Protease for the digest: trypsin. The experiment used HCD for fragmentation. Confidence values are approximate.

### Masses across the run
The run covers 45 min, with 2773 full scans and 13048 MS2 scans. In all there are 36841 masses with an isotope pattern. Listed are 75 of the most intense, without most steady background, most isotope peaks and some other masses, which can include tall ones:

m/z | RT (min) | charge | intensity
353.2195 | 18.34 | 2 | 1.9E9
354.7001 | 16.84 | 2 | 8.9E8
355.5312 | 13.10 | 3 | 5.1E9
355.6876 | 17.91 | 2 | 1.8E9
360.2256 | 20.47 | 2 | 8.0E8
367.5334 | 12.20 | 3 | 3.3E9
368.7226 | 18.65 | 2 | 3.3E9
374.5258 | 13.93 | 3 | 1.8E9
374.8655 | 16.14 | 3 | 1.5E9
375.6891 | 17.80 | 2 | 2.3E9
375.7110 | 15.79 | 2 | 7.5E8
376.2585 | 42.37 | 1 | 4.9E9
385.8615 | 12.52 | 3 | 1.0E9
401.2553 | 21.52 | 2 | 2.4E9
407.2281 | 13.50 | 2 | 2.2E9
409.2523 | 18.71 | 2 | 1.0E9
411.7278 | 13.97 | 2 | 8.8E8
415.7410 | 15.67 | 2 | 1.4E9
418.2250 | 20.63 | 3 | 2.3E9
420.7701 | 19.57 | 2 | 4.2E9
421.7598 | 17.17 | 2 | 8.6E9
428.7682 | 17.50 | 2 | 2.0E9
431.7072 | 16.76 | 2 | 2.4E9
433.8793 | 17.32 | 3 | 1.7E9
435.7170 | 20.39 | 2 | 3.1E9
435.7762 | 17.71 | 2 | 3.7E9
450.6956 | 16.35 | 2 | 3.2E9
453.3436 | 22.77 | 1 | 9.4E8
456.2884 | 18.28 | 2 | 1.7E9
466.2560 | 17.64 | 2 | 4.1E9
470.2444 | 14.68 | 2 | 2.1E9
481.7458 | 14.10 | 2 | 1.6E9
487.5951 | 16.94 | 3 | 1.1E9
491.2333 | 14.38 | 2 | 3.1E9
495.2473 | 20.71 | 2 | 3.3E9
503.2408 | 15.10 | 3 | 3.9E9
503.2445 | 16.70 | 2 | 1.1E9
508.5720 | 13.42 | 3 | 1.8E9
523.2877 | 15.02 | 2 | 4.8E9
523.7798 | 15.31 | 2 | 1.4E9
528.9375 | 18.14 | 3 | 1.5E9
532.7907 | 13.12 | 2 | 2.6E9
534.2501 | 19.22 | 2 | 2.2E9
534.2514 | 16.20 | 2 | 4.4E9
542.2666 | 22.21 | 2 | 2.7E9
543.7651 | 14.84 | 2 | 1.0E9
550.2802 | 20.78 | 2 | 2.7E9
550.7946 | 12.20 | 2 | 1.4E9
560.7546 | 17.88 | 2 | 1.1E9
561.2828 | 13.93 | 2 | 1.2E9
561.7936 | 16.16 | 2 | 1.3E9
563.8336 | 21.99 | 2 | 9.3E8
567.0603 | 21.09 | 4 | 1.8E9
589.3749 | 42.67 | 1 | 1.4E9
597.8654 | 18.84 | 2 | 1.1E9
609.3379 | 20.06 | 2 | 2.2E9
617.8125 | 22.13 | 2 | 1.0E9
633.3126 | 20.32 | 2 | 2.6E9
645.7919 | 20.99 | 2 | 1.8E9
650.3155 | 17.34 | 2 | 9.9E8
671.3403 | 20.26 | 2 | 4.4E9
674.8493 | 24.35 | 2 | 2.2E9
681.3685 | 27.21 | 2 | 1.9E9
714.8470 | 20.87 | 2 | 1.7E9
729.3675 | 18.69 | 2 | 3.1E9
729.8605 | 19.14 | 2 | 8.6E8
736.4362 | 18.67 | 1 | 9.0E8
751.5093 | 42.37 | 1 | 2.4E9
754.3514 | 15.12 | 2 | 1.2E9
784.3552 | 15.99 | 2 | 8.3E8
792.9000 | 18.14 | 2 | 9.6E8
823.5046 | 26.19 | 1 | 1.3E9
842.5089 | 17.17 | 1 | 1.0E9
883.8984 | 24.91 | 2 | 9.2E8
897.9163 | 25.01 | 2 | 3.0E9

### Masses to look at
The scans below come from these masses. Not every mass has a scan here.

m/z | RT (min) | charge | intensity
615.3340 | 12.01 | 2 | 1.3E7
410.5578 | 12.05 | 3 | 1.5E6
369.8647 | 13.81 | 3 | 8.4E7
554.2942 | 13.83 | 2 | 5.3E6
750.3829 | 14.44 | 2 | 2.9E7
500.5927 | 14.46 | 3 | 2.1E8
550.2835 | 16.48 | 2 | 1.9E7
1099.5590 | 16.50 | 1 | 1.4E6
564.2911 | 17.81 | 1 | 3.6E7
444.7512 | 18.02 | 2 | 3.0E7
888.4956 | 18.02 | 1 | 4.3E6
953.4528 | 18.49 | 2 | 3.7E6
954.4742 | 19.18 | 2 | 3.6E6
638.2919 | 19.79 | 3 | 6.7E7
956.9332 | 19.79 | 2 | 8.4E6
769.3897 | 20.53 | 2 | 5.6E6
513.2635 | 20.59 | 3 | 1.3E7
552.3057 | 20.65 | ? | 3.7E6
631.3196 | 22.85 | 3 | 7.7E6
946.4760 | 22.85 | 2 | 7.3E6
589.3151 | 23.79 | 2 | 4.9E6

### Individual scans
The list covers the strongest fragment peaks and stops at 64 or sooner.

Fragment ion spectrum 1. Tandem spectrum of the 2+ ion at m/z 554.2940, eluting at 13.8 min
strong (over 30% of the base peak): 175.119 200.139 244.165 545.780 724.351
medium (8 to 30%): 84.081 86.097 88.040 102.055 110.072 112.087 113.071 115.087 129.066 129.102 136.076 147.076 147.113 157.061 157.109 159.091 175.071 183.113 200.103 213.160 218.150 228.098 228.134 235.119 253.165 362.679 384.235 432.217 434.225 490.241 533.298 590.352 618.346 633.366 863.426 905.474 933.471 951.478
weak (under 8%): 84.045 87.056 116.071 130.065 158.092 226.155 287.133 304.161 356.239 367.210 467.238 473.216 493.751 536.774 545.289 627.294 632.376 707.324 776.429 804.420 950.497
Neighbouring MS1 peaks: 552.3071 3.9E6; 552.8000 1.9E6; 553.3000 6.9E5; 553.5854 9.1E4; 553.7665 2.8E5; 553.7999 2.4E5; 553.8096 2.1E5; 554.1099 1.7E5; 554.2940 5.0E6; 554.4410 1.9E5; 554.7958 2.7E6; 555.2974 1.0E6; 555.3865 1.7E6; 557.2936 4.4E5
Fragment annotation: {"y(1)": 175.119, "y(5)": 724.351, "precursor-NH3++": 545.780, "a(2)": 200.139, "immonium W": 159.091, "b(5)": 618.346, "b(3)": 384.235, "immonium L/I": 86.097, "immonium R-NH3": 112.087, "b(2)": 228.134, "b(7)": 933.471, "internal PH": 235.119, "y(5)++": 362.679, "a(7)": 905.474, "y(6)-NH3++": 432.217, "y(3)": 490.241, "y(6)-NH3": 863.426, "immonium H": 110.072, "a(5)": 590.352, "y(1)-H2O": 157.109, "immonium E": 102.055, "b(7)++": 467.238, "y(5)-NH3": 707.324, "y(1)-NH3": 158.092, "b(3)-NH3": 367.210, "a(3)": 356.239, "y(4)": 627.294, "precursor-H2O++": 545.289, "immonium E-H2O": 84.045, "y(2)": 304.161, "y(3)-NH3": 473.216, "b(6)": 804.420, "y(2)-NH3": 287.133, "a(6)": 776.429, "a(1)": 87.056}
Likeliest peptide: NLRPHWER (99%)

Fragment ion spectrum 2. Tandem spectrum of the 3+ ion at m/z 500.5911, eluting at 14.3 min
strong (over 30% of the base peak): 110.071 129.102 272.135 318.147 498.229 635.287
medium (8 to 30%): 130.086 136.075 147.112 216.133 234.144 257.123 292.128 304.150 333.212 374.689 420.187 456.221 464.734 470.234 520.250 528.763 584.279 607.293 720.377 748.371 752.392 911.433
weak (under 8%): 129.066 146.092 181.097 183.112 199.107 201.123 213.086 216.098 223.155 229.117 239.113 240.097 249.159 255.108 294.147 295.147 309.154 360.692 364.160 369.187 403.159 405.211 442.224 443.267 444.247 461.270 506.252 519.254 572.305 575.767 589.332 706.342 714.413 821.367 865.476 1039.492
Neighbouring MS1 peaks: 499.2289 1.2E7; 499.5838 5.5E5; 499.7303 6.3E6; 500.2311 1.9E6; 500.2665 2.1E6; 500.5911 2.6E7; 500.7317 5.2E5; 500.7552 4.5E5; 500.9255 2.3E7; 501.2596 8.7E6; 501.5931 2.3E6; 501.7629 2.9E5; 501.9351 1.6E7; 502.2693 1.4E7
Fragment annotation: {"immonium H": 110.071, "b(4)": 498.229, "b(5)++": 318.147, "b(5)": 635.287, "b(2)": 272.135, "y(1)-H2O": 129.102, "b(8)++": 520.250, "b(6)++": 374.689, "y(2)": 234.144, "y(6)": 752.392, "internal YQ": 292.128, "b(7)++": 456.221, "a(4)": 470.234, "y(1)-NH3": 130.086, "y(1)": 147.112, "immonium Y": 136.075, "internal YQQ": 420.187, "b(6)": 748.371, "a(5)": 607.293, "b(9)++": 584.279, "internal QQ": 257.123, "y(2)-H2O": 216.133, "y(3)": 333.212, "b(7)": 911.433, "a(6)": 720.377, "y(7)": 865.476, "y(4)-NH3": 444.247, "y(4)": 461.270, "internal PEH": 364.160, "b(2)-NH3": 255.108, "y(5)-NH3": 572.305, "y(5)": 589.332, "b(8)": 1039.492, "internal DP": 213.086, "b(3)": 369.187, "internal YQQV": 519.254, "internal IYQ": 405.211, "b(9)-NH3++": 575.767}
Likeliest peptide: RDPEHIYQQVSK (99%)

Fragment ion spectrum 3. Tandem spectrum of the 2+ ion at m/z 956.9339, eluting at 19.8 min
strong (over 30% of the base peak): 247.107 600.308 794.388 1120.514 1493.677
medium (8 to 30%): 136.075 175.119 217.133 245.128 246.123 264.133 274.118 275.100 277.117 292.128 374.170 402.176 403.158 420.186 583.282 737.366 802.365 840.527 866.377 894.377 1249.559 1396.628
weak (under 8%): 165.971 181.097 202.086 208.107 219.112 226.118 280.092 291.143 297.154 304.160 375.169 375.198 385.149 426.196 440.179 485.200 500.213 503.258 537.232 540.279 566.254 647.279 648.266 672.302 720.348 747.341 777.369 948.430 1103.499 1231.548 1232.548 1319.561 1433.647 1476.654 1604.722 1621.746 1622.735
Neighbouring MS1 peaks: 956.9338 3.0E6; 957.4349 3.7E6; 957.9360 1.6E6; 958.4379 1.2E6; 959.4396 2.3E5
Fragment annotation: {"y(12)": 1493.677, "y(5)": 600.308, "y(7)": 794.388, "y(9)": 1120.514, "a(2)": 264.133, "b(2)-H2O": 274.118, "internal PFE": 374.170, "b(2)": 292.128, "b(3)": 420.186, "b(3)-H2O": 402.176, "y(10)": 1249.559, "b(3)-NH3": 403.158, "internal PF-CO": 217.133, "y(6)": 737.366, "b(2)-NH3": 275.100, "y(11)": 1396.628, "y(5)-NH3": 583.282, "y(1)": 175.119, "internal PF": 245.128, "immonium Y": 136.075, "y(13)-H2O++": 802.365, "internal FE": 277.117, "internal PFEY": 537.232, "y(12)-NH3": 1476.654, "y(12)++": 747.341, "internal QP": 226.118, "y(13)-NH3": 1604.722, "y(13) iso1": 1622.735, "internal PQA": 297.154, "y(10)-H2O iso1": 1232.548, "y(10)-H2O": 1231.548, "y(13)": 1621.746, "internal PQAE": 426.196, "y(3)": 375.198, "y(7)-NH3": 777.369, "y(4)": 503.258, "y(2)": 304.160, "b(5)-NH3": 647.279, "b(4)-NH3": 500.213, "internal FEY": 440.179}
Likeliest peptide: QYQPFEYYGHPQAER (99%)

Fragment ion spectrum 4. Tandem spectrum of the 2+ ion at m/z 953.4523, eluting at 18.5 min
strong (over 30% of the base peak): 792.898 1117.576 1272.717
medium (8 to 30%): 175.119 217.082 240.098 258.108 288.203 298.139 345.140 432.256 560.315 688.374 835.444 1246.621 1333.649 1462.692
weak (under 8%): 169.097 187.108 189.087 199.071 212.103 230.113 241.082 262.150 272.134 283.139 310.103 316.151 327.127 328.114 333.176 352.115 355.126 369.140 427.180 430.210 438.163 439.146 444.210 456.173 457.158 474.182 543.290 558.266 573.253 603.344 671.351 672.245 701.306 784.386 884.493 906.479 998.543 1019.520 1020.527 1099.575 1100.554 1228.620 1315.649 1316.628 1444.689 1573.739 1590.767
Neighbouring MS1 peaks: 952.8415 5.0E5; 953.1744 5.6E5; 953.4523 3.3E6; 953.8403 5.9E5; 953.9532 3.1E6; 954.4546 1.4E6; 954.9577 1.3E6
Fragment annotation: {"y(10)": 1117.576, "y(12)": 1333.649, "y(7)": 835.444, "y(13)": 1462.692, "internal EQ": 258.108, "internal EQ-H2O": 240.098, "y(11)": 1246.621, "y(1)": 175.119, "y(6)": 688.374, "internal SEQ": 345.140, "y(5)": 560.315, "internal SE": 217.082, "y(4)": 432.256, "b(3)-H2O": 298.139, "y(10)-NH3": 1100.554, "y(2)": 262.150, "y(8)": 906.479, "internal PN": 212.103, "internal SE-H2O": 199.071, "y(9)": 1020.527, "internal SEQE": 474.182, "internal SEQ-H2O": 327.127, "y(13)-H2O": 1444.689, "y(12)-H2O": 1315.649, "b(2)": 187.108, "b(4)": 444.210, "internal PNA": 283.139, "y(10)-H2O": 1099.575, "b(2)-H2O": 169.097, "internal EQ-CO": 230.113, "b(5)": 573.253, "y(12)-NH3": 1316.628, "internal PNAF": 430.210, "y(6)-NH3": 671.351, "y(14)-NH3": 1573.739, "internal SE-CO": 189.087, "b(3)": 316.151, "y(5)-NH3": 543.290, "internal PNAFQ": 558.266, "b(4)-NH3": 427.180}
Likeliest peptide: VSEQESEPNAFQQGISR (99%)

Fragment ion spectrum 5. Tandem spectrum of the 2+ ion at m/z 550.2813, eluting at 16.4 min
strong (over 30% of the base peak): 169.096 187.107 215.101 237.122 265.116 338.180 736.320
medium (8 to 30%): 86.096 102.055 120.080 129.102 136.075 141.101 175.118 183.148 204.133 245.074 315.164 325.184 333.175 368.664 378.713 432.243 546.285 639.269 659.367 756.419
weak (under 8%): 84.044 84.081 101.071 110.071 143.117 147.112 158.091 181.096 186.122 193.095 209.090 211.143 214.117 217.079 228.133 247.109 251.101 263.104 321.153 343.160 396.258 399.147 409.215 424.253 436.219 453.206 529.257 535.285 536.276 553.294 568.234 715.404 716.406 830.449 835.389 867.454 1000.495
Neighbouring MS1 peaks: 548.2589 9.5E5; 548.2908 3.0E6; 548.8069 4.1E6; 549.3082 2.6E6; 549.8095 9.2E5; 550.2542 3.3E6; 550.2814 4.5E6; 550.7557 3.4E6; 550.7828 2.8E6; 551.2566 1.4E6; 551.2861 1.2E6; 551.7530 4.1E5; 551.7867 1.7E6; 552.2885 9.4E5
Fragment annotation: {"b(2)": 215.101, "a(2)": 187.107, "y(7)": 756.419, "internal PLN": 325.184, "y(2)": 204.133, "immonium L/I": 86.096, "immonium E": 102.055, "y(5)": 546.285, "y(3)": 333.175, "y(3)-H2O": 315.164, "y(4)": 432.243, "y(7)++": 378.713, "y(1)-H2O": 129.102, "y(6)": 659.367, "internal PLNVE": 553.294, "internal PLNV": 424.253, "y(2)-H2O": 186.122, "immonium E-H2O": 84.044, "immonium K-NH3": 84.081, "y(9)": 1000.495, "y(5)-NH3": 529.257, "y(1)": 147.112, "internal NVE": 343.160, "y(8)-H2O": 867.454}
Likeliest peptide: VDEPLNVEGK (90%)
Probably mixed in: TYVPADDYR (2+), giving y(1) 175.118, b(2) 265.116, y(2) 338.180, y(3) 453.206, y(4) 568.234, y(5) 639.269, y(6) 736.320, y(7) 835.389

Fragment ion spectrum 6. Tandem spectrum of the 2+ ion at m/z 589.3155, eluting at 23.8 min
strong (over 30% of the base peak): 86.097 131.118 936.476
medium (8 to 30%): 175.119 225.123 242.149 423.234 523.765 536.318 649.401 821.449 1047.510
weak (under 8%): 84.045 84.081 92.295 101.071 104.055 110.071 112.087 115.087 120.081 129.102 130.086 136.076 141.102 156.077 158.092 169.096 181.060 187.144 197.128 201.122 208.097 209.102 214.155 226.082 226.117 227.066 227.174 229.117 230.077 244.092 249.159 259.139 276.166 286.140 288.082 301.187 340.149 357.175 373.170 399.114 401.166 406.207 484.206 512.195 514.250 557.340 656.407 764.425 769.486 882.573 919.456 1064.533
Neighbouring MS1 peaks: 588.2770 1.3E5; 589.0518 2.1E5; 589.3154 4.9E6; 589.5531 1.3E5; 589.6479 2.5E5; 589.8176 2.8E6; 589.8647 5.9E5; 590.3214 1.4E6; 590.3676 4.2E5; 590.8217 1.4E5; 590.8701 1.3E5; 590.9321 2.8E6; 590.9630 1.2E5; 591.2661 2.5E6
Fragment annotation: {"immonium L/I": 86.097, "y(8)": 936.476, "y(5)": 649.401, "y(7)": 821.449, "y(1)": 175.119, "y(3)": 423.234, "y(4)": 536.318, "b(2)": 242.149, "y(9)-NH3": 1047.510, "y(9)-H2O++": 523.765, "b(2)-NH3": 225.123, "immonium Q": 101.071, "immonium F": 120.081, "y(2)": 276.166, "internal QD": 244.092, "immonium Q-NH3": 84.045, "internal DGD": 288.082, "y(3)-NH3": 406.207, "internal DGDL": 401.166, "y(9)": 1064.533, "y(6)": 764.425, "y(2)-NH3": 259.139, "b(5)-NH3": 512.195, "internal DL": 229.117, "b(3)": 357.175, "a(2)": 214.155, "internal LL": 227.174, "y(1)-NH3": 158.092, "internal GDL": 286.140, "immonium R-NH3": 112.087, "y(8)-NH3": 919.456, "b(3)-NH3": 340.149, "internal DL-CO": 201.122}
Likeliest peptide: LQDGDLLFTR (99%)

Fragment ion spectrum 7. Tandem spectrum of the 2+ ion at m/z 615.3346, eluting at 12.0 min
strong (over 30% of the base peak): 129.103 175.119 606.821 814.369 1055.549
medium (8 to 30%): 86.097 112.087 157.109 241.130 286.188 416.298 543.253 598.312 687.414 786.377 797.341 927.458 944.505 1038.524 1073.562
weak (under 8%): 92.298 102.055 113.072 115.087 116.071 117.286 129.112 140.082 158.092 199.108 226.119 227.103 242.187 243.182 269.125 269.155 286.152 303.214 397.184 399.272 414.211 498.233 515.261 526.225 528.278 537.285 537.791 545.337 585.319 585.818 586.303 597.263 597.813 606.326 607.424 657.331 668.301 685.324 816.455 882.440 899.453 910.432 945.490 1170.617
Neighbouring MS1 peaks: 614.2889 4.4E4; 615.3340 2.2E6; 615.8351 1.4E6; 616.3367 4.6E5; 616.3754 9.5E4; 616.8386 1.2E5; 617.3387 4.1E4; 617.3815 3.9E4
Fragment annotation: {"precursor-NH3++": 606.821, "y(1)": 175.119, "b(9)": 1055.549, "b(7)": 814.369, "y(3)": 416.298, "y(8)": 944.505, "y(9)": 1073.562, "y(6)": 687.414, "b(8)": 927.458, "y(1)-H2O": 157.109, "immonium R-NH3": 112.087, "b(4)": 543.253, "a(7)": 786.377, "b(7)-NH3": 797.341, "immonium L/I": 86.097, "y(2)-NH3": 286.188, "b(9)-NH3": 1038.524, "a(8)": 899.453, "b(2)-NH3": 269.125, "precursor-H2O++": 606.326, "b(6)": 685.324, "y(1)-NH3": 158.092, "b(2)": 286.152, "internal LK": 242.187, "y(3)-NH3": 399.272, "a(4)": 515.261, "immonium E": 102.055, "y(2)": 303.214, "b(4)-NH3": 526.225, "b(8)-NH3": 910.432, "y(7)": 816.455, "b(6)-NH3": 668.301, "y(9)++ iso1": 537.791, "a(6)": 657.331, "y(9)++": 537.285, "b(3)": 414.211, "a(1)": 129.112, "b(5)-NH3": 597.263, "y(4)": 545.337, "b(9)++": 528.278, "b(3)-NH3": 397.184}
Likeliest peptide: REQEAAELKR (99%)

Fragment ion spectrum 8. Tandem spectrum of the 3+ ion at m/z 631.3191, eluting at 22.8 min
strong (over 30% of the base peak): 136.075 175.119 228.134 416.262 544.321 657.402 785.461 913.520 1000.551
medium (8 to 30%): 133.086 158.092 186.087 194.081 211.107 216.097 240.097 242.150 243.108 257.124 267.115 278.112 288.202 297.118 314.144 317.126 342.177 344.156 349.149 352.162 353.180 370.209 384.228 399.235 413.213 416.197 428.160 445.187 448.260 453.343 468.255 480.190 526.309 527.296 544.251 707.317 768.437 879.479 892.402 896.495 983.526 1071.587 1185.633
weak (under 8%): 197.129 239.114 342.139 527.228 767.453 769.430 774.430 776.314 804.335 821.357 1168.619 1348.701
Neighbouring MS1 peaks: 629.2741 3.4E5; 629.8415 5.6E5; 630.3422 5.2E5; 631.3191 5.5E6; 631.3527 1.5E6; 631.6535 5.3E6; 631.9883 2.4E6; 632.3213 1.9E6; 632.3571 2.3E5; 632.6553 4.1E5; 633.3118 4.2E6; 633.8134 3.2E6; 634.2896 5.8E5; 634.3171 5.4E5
Fragment annotation: {"y(5)": 657.402, "y(6)": 785.461, "y(4)": 544.321, "immonium Y": 136.075, "y(7)": 913.520, "y(1)": 175.119, "y(8)": 1000.551, "y(3)": 416.262, "b(2)": 228.134, "b(4)": 413.213, "y(7)-NH3": 896.495, "internal NAM": 317.126, "y(2)": 288.202, "y(6)-NH3": 768.437, "internal YN": 278.112, "b(2)-NH3": 211.107, "b(3)": 342.177, "y(1)-NH3": 158.092, "internal NA": 186.087, "y(9)": 1071.587, "y(4)-NH3": 527.296, "internal SQ": 216.097, "b(5)": 544.251, "internal QNA": 314.144, "internal QQ": 257.124, "y(8)-NH3": 983.526, "internal QQL": 370.209, "y(10)": 1185.633, "b(6)": 707.317, "internal QL": 242.150, "y(3)-NH3": 399.235, "internal QNAM": 445.187, "internal QN": 243.108, "internal NAMY": 480.190, "internal YNA": 349.149, "internal SQQ": 344.156, "b(8)": 892.402, "y(4)-H2O": 526.309, "b(5)-NH3": 527.228, "y(11)": 1348.701, "b(7)-NH3": 804.335, "b(7)": 821.357}
Likeliest peptide: VQNAMYNASQQLQQIR (99%)

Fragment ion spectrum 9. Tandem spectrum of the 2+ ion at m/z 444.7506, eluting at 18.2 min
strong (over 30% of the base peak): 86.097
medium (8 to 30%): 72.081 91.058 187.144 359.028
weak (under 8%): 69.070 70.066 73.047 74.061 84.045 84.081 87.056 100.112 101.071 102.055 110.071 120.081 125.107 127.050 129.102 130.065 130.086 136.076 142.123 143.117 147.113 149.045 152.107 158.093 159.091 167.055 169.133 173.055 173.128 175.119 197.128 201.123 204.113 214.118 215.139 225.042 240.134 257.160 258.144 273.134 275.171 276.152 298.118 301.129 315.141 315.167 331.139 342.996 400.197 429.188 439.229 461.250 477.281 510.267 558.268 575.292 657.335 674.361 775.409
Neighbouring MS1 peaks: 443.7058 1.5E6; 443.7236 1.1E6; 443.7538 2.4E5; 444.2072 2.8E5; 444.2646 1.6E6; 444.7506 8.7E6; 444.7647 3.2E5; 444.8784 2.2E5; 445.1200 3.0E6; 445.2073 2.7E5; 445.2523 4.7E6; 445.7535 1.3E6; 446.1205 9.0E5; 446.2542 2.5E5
Fragment annotation: {"immonium L/I": 86.097, "a(2)": 187.144, "immonium V": 72.081, "immonium W": 159.091, "b(2)": 215.139, "y(1)-H2O": 129.102, "y(2)-NH3": 258.144, "y(4)": 575.292, "y(1)": 147.113, "b(2)-H2O": 197.128, "internal TV-CO": 173.128, "y(3)": 461.250, "y(2)": 275.171, "y(6)": 775.409, "y(5)": 674.361, "immonium K-NH3": 84.081, "immonium Q": 101.071, "y(1)-NH3": 130.086, "internal NW": 301.129, "y(2)-H2O": 257.160, "internal TV": 201.123, "immonium Q-NH3": 84.045, "internal TVN": 315.167, "internal NW-CO": 273.134, "internal VN": 214.118, "immonium T": 74.061, "internal VNW": 400.197, "internal NWQ": 429.188, "immonium N": 87.056, "y(4)-NH3": 558.268, "y(5)-NH3": 657.335}
Likeliest peptide: ITVNWQK (99%)

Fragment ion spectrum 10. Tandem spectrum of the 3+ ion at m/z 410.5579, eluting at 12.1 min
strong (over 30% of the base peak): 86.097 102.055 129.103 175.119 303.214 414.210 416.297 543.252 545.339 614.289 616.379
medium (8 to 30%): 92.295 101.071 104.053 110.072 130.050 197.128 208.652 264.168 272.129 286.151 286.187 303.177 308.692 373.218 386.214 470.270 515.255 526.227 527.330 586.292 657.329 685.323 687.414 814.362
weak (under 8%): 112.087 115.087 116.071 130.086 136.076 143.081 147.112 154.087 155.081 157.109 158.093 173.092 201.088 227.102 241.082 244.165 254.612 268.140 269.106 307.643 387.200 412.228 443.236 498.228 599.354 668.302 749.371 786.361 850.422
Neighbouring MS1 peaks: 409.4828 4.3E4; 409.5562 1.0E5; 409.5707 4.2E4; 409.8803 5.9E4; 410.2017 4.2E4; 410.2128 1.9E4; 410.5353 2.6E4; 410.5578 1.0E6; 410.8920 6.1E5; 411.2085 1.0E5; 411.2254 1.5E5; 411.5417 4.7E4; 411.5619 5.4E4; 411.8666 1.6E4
The same neutral mass as scan 7, in a different charge state and at about the same time. The peaks in common include scan 7's b(4), b(6), b(7), y(1), y(2), y(3), y(4) and y(6).
Fragment annotation: {"b(4)": 543.252, "immonium E": 102.055, "y(1)": 175.119, "b(3)": 414.210, "y(4)": 545.339, "y(5)": 616.379, "y(3)": 416.297, "b(5)": 614.289, "immonium L/I": 86.097, "y(2)": 303.214, "a(4)": 515.255, "b(2)": 286.151, "y(4)-H2O++": 264.168, "y(6)": 687.414, "y(3)++": 208.652, "b(6)": 685.323, "b(4)++": 272.129, "a(6)": 657.329, "a(5)": 586.292, "y(2)-NH3": 286.187, "immonium Q": 101.071, "y(4)-H2O": 527.330, "a(3)": 386.214, "b(7)": 814.362, "b(4)-NH3": 526.227, "y(5)++": 308.692, "internal AA-CO": 115.087, "immonium R-NH3": 112.087, "y(5)-NH3": 599.354, "internal EA": 201.088, "internal EA-CO": 173.092, "b(2)-H2O": 268.140, "y(1)-NH3": 158.093, "internal AA": 143.081, "y(1)-H2O": 157.109, "b(6)-NH3": 668.302}
Likeliest peptide: REQEAAELKR (99%)

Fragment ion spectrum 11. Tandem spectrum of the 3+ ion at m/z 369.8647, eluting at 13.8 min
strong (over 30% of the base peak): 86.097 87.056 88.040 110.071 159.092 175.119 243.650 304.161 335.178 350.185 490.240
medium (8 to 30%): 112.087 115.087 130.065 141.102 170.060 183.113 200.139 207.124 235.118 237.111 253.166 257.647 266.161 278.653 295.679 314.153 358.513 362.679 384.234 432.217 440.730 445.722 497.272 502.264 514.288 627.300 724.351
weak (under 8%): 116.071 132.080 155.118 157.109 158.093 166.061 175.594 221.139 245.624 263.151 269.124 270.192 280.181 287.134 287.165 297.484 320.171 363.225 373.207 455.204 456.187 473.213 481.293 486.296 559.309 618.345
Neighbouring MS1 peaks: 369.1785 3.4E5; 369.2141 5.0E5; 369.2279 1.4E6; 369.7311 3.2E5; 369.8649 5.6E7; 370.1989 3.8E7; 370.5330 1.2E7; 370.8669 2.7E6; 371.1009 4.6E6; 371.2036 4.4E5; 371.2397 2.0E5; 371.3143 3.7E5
Same neutral mass as scan 1, in a different charge state and at about the same time. The peaks in common include that scan's b(3), b(5), y(1), y(2), y(3), y(4), y(5) and y(5)++.
Fragment annotation: {"y(3)": 490.240, "y(1)": 175.119, "immonium H": 110.071, "immonium W": 159.092, "a(1)": 87.056, "y(2)": 304.161, "immonium L/I": 86.097, "y(7)++": 497.272, "y(5)++": 362.679, "y(5)": 724.351, "y(6)++": 440.730, "y(3)-NH3++": 237.111, "y(4)++": 314.153, "immonium R-NH3": 112.087, "a(2)": 200.139, "y(6)-NH3++": 432.217, "y(4)": 627.300, "internal PH-CO": 207.124, "internal PH": 235.118, "b(3)": 384.234, "b(5)": 618.345, "y(1)-NH3": 158.093, "y(1)-H2O": 157.109, "y(3)++": 245.624, "y(3)-NH3": 473.213, "internal LR": 270.192, "y(2)-NH3": 287.134, "b(4)": 481.293}
Likeliest peptide: NLRPHWER (99%)

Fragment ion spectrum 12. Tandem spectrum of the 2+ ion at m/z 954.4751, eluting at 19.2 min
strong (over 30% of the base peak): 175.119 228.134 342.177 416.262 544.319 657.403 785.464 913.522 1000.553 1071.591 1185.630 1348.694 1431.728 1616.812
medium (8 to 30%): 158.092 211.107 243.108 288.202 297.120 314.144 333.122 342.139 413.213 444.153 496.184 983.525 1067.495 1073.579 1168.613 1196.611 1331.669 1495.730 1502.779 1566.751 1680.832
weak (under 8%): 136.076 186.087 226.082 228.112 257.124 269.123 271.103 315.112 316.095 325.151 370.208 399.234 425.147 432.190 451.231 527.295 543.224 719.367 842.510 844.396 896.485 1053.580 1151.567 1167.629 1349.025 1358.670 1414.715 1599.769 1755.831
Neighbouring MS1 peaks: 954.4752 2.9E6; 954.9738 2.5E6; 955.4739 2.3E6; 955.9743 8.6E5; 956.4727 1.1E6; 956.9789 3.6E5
Against scan 8, the neutral mass is about 16.00 Da heavier. The peaks in common include that scan's y(4), y(5), y(6), y(7), y(8), y(9), y(10) and y(11).
Fragment annotation: {"y(10)": 1185.630, "y(8)": 1000.553, "y(11)": 1348.694, "y(9)": 1071.591, "b(2)": 228.134, "y(1)": 175.119, "y(5)": 657.403, "y(12)-CH4SO": 1431.728, "y(4)": 544.319, "y(6)": 785.464, "y(3)": 416.262, "y(14)-CH4SO": 1616.812, "b(3)": 342.177, "y(7)": 913.522, "internal NAM[Oxidation]": 333.122, "y(2)": 288.202, "b(4)": 413.213, "y(10)-NH3": 1168.613, "b(2)-NH3": 211.107, "y(12)": 1495.730, "y(11)-NH3": 1331.669, "internal QNA": 314.144, "y(1)-NH3": 158.092, "internal NAM[Oxidation]Y": 496.184, "y(8)-NH3": 983.525, "internal QN": 243.108, "y(3)-NH3": 399.234, "b(3)-NH3": 325.151, "internal QQL": 370.208, "immonium Y": 136.076, "internal NA": 186.087, "y(4)-NH3": 527.295, "b(5)-NH3": 543.224, "internal QQ": 257.124, "y(9)-H2O": 1053.580, "internal M[Oxidation]YN": 425.147, "y(10)-H2O": 1167.629, "b(8)-CH4SO": 844.396}
Likeliest peptide: VQNAM[Oxidation]YNASQQLQQIR (99%)

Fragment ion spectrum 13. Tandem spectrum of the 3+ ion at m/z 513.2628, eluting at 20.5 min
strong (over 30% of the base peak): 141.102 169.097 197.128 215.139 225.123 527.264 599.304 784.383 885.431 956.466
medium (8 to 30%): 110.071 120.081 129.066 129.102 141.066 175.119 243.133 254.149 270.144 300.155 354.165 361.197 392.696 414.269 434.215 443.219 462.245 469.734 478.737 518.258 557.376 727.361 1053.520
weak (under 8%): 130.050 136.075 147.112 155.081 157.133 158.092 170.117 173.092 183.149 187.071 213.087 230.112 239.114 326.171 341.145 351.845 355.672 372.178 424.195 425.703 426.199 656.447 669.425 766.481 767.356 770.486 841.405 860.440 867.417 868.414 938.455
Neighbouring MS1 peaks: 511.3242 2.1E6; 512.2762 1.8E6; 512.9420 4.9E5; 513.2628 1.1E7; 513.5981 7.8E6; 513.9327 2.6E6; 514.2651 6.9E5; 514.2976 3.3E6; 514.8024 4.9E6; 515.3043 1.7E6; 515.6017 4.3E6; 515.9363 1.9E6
Fragment annotation: {"a(2)": 215.139, "y(7)": 885.431, "internal PA-CO": 141.102, "internal PA": 169.097, "y(8)": 956.466, "y(9)++": 527.264, "y(6)": 784.383, "b(2)-H2O": 225.123, "y(4)": 599.304, "y(7)++": 443.219, "y(1)": 175.119, "b(2)": 243.133, "y(3)": 462.245, "y(9)-H2O++": 518.258, "immonium H": 110.071, "y(9)": 1053.520, "b(3)-H2O": 354.165, "y(8)++": 478.737, "y(2)": 361.197, "y(7)-H2O++": 434.215, "internal PAT": 270.144, "y(8)-H2O++": 469.734, "y(5)": 727.361, "y(6)++": 392.696, "y(4)++": 300.155, "internal AT-H2O": 155.081, "internal AT": 173.092, "b(3)": 372.178, "y(8)-H2O": 938.455, "y(7)-H2O": 867.417, "internal ATG": 230.112, "y(6)-NH3": 767.356, "y(5)-NH3++": 355.672, "internal HT": 239.114, "y(1)-NH3": 158.092, "internal TGQH": 424.195}
Likeliest peptide: ELELPATGQHTWR (99%)

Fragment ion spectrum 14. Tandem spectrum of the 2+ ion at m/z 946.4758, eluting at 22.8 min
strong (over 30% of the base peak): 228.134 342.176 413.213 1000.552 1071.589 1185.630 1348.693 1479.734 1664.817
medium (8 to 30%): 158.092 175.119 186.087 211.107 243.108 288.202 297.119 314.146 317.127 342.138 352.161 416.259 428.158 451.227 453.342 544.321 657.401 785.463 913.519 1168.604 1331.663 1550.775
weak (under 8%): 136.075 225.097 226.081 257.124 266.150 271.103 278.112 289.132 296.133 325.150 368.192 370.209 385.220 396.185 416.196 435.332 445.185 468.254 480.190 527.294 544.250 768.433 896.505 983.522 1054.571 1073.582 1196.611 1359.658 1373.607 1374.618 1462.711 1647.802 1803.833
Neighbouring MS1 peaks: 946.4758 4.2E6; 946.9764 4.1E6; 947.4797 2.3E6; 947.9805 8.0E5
Same neutral mass as scan 8, at another charge and at about the same time. Recurring here: scan 8's y(4), y(5), y(6), y(7), y(8), y(9), y(10) and y(11).
Fragment annotation: {"y(11)": 1348.693, "y(10)": 1185.630, "y(8)": 1000.552, "y(12)": 1479.734, "y(9)": 1071.589, "b(2)": 228.134, "b(3)": 342.176, "y(14)": 1664.817, "b(4)": 413.213, "y(1)": 175.119, "y(7)": 913.519, "y(4)": 544.321, "y(6)": 785.463, "y(13)": 1550.775, "y(3)": 416.259, "y(5)": 657.401, "internal NAM": 317.127, "internal QNA": 314.146, "b(2)-NH3": 211.107, "internal QN": 243.108, "internal NA": 186.087, "y(11)-NH3": 1331.663, "y(2)": 288.202, "y(10)-NH3": 1168.604, "y(1)-NH3": 158.092, "y(12)-NH3": 1462.711, "immonium Y": 136.075, "b(4)-NH3": 396.185, "internal QQL": 370.209, "a(4)": 385.220, "y(6)-NH3": 768.433, "b(3)-NH3": 325.150, "internal NAMY": 480.190, "internal QQ": 257.124, "internal QNAM": 445.185, "y(8)-NH3": 983.522, "y(4)-NH3": 527.294, "internal YN": 278.112, "b(5)": 544.250, "y(9)-NH3": 1054.571}
Likeliest peptide: VQNAMYNASQQLQQIR (99%)

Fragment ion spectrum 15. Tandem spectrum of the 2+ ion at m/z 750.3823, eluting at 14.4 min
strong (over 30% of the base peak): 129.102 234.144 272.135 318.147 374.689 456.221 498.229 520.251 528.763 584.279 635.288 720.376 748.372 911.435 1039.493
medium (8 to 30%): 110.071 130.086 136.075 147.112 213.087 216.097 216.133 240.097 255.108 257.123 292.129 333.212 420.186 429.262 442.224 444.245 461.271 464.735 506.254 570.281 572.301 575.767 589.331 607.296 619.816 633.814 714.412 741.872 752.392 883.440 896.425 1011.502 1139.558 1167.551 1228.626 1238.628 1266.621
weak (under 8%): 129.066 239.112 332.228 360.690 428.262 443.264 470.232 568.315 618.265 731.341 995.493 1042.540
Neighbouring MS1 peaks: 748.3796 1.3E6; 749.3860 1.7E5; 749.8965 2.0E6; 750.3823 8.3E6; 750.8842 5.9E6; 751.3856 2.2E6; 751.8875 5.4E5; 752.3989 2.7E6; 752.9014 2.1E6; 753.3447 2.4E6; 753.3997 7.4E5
Same neutral mass as scan 2, in a different charge state and at about the same time. Recurring here: scan 2's b(8)++, b(9)++, y(1), y(2), y(3), y(4), y(5) and y(6).
Fragment annotation: {"b(8)++": 520.251, "b(2)": 272.135, "b(9)++": 584.279, "y(2)": 234.144, "b(5)": 635.288, "b(6)": 748.372, "b(6)++": 374.689, "b(7)++": 456.221, "a(6)": 720.376, "b(8)": 1039.493, "b(7)": 911.435, "y(1)-H2O": 129.102, "b(4)": 498.229, "y(1)": 147.112, "a(10)": 1238.628, "y(3)": 333.212, "internal YQ": 292.129, "b(9)": 1167.551, "a(7)": 883.440, "a(9)": 1139.558, "y(6)": 752.392, "internal YQQ": 420.186, "a(8)": 1011.502, "immonium Y": 136.075, "y(1)-NH3": 130.086, "b(10)++": 633.814, "y(2)-H2O": 216.133, "y(4)-NH3": 444.245, "b(9)-NH3++": 575.767, "a(5)": 607.296, "immonium H": 110.071, "internal QQ": 257.123, "y(10)": 1228.626, "y(4)": 461.271, "b(2)-NH3": 255.108, "b(10)": 1266.621, "precursor-NH3++": 741.872, "y(5)-NH3": 572.301, "internal DP": 213.087, "y(5)": 589.331, "b(5)-NH3": 618.265, "y(4)-H2O": 443.264, "b(6)-NH3": 731.341, "a(4)": 470.232}
Likeliest peptide: RDPEHIYQQVSK (99%)

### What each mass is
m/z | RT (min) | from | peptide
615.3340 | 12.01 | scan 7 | REQEAAELKR
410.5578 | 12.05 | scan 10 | REQEAAELKR
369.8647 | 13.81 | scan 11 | NLRPHWER
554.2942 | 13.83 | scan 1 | NLRPHWER
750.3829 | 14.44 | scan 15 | RDPEHIYQQVSK
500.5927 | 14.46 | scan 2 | RDPEHIYQQVSK
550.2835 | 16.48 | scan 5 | VDEPLNVEGK
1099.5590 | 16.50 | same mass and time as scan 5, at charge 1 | VDEPLNVEGK
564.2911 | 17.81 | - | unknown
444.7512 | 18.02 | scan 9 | ITVNWQK
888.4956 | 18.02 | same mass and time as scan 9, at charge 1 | ITVNWQK
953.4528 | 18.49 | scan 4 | VSEQESEPNAFQQGISR
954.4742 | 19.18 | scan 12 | VQNAM[Oxidation]YNASQQLQQIR
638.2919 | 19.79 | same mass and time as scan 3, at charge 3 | QYQPFEYYGHPQAER
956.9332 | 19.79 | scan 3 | QYQPFEYYGHPQAER
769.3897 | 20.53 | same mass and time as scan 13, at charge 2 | ELELPATGQHTWR
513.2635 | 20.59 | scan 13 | ELELPATGQHTWR
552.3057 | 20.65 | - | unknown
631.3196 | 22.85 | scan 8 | VQNAMYNASQQLQQIR
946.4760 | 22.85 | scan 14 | VQNAMYNASQQLQQIR
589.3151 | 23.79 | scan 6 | LQDGDLLFTR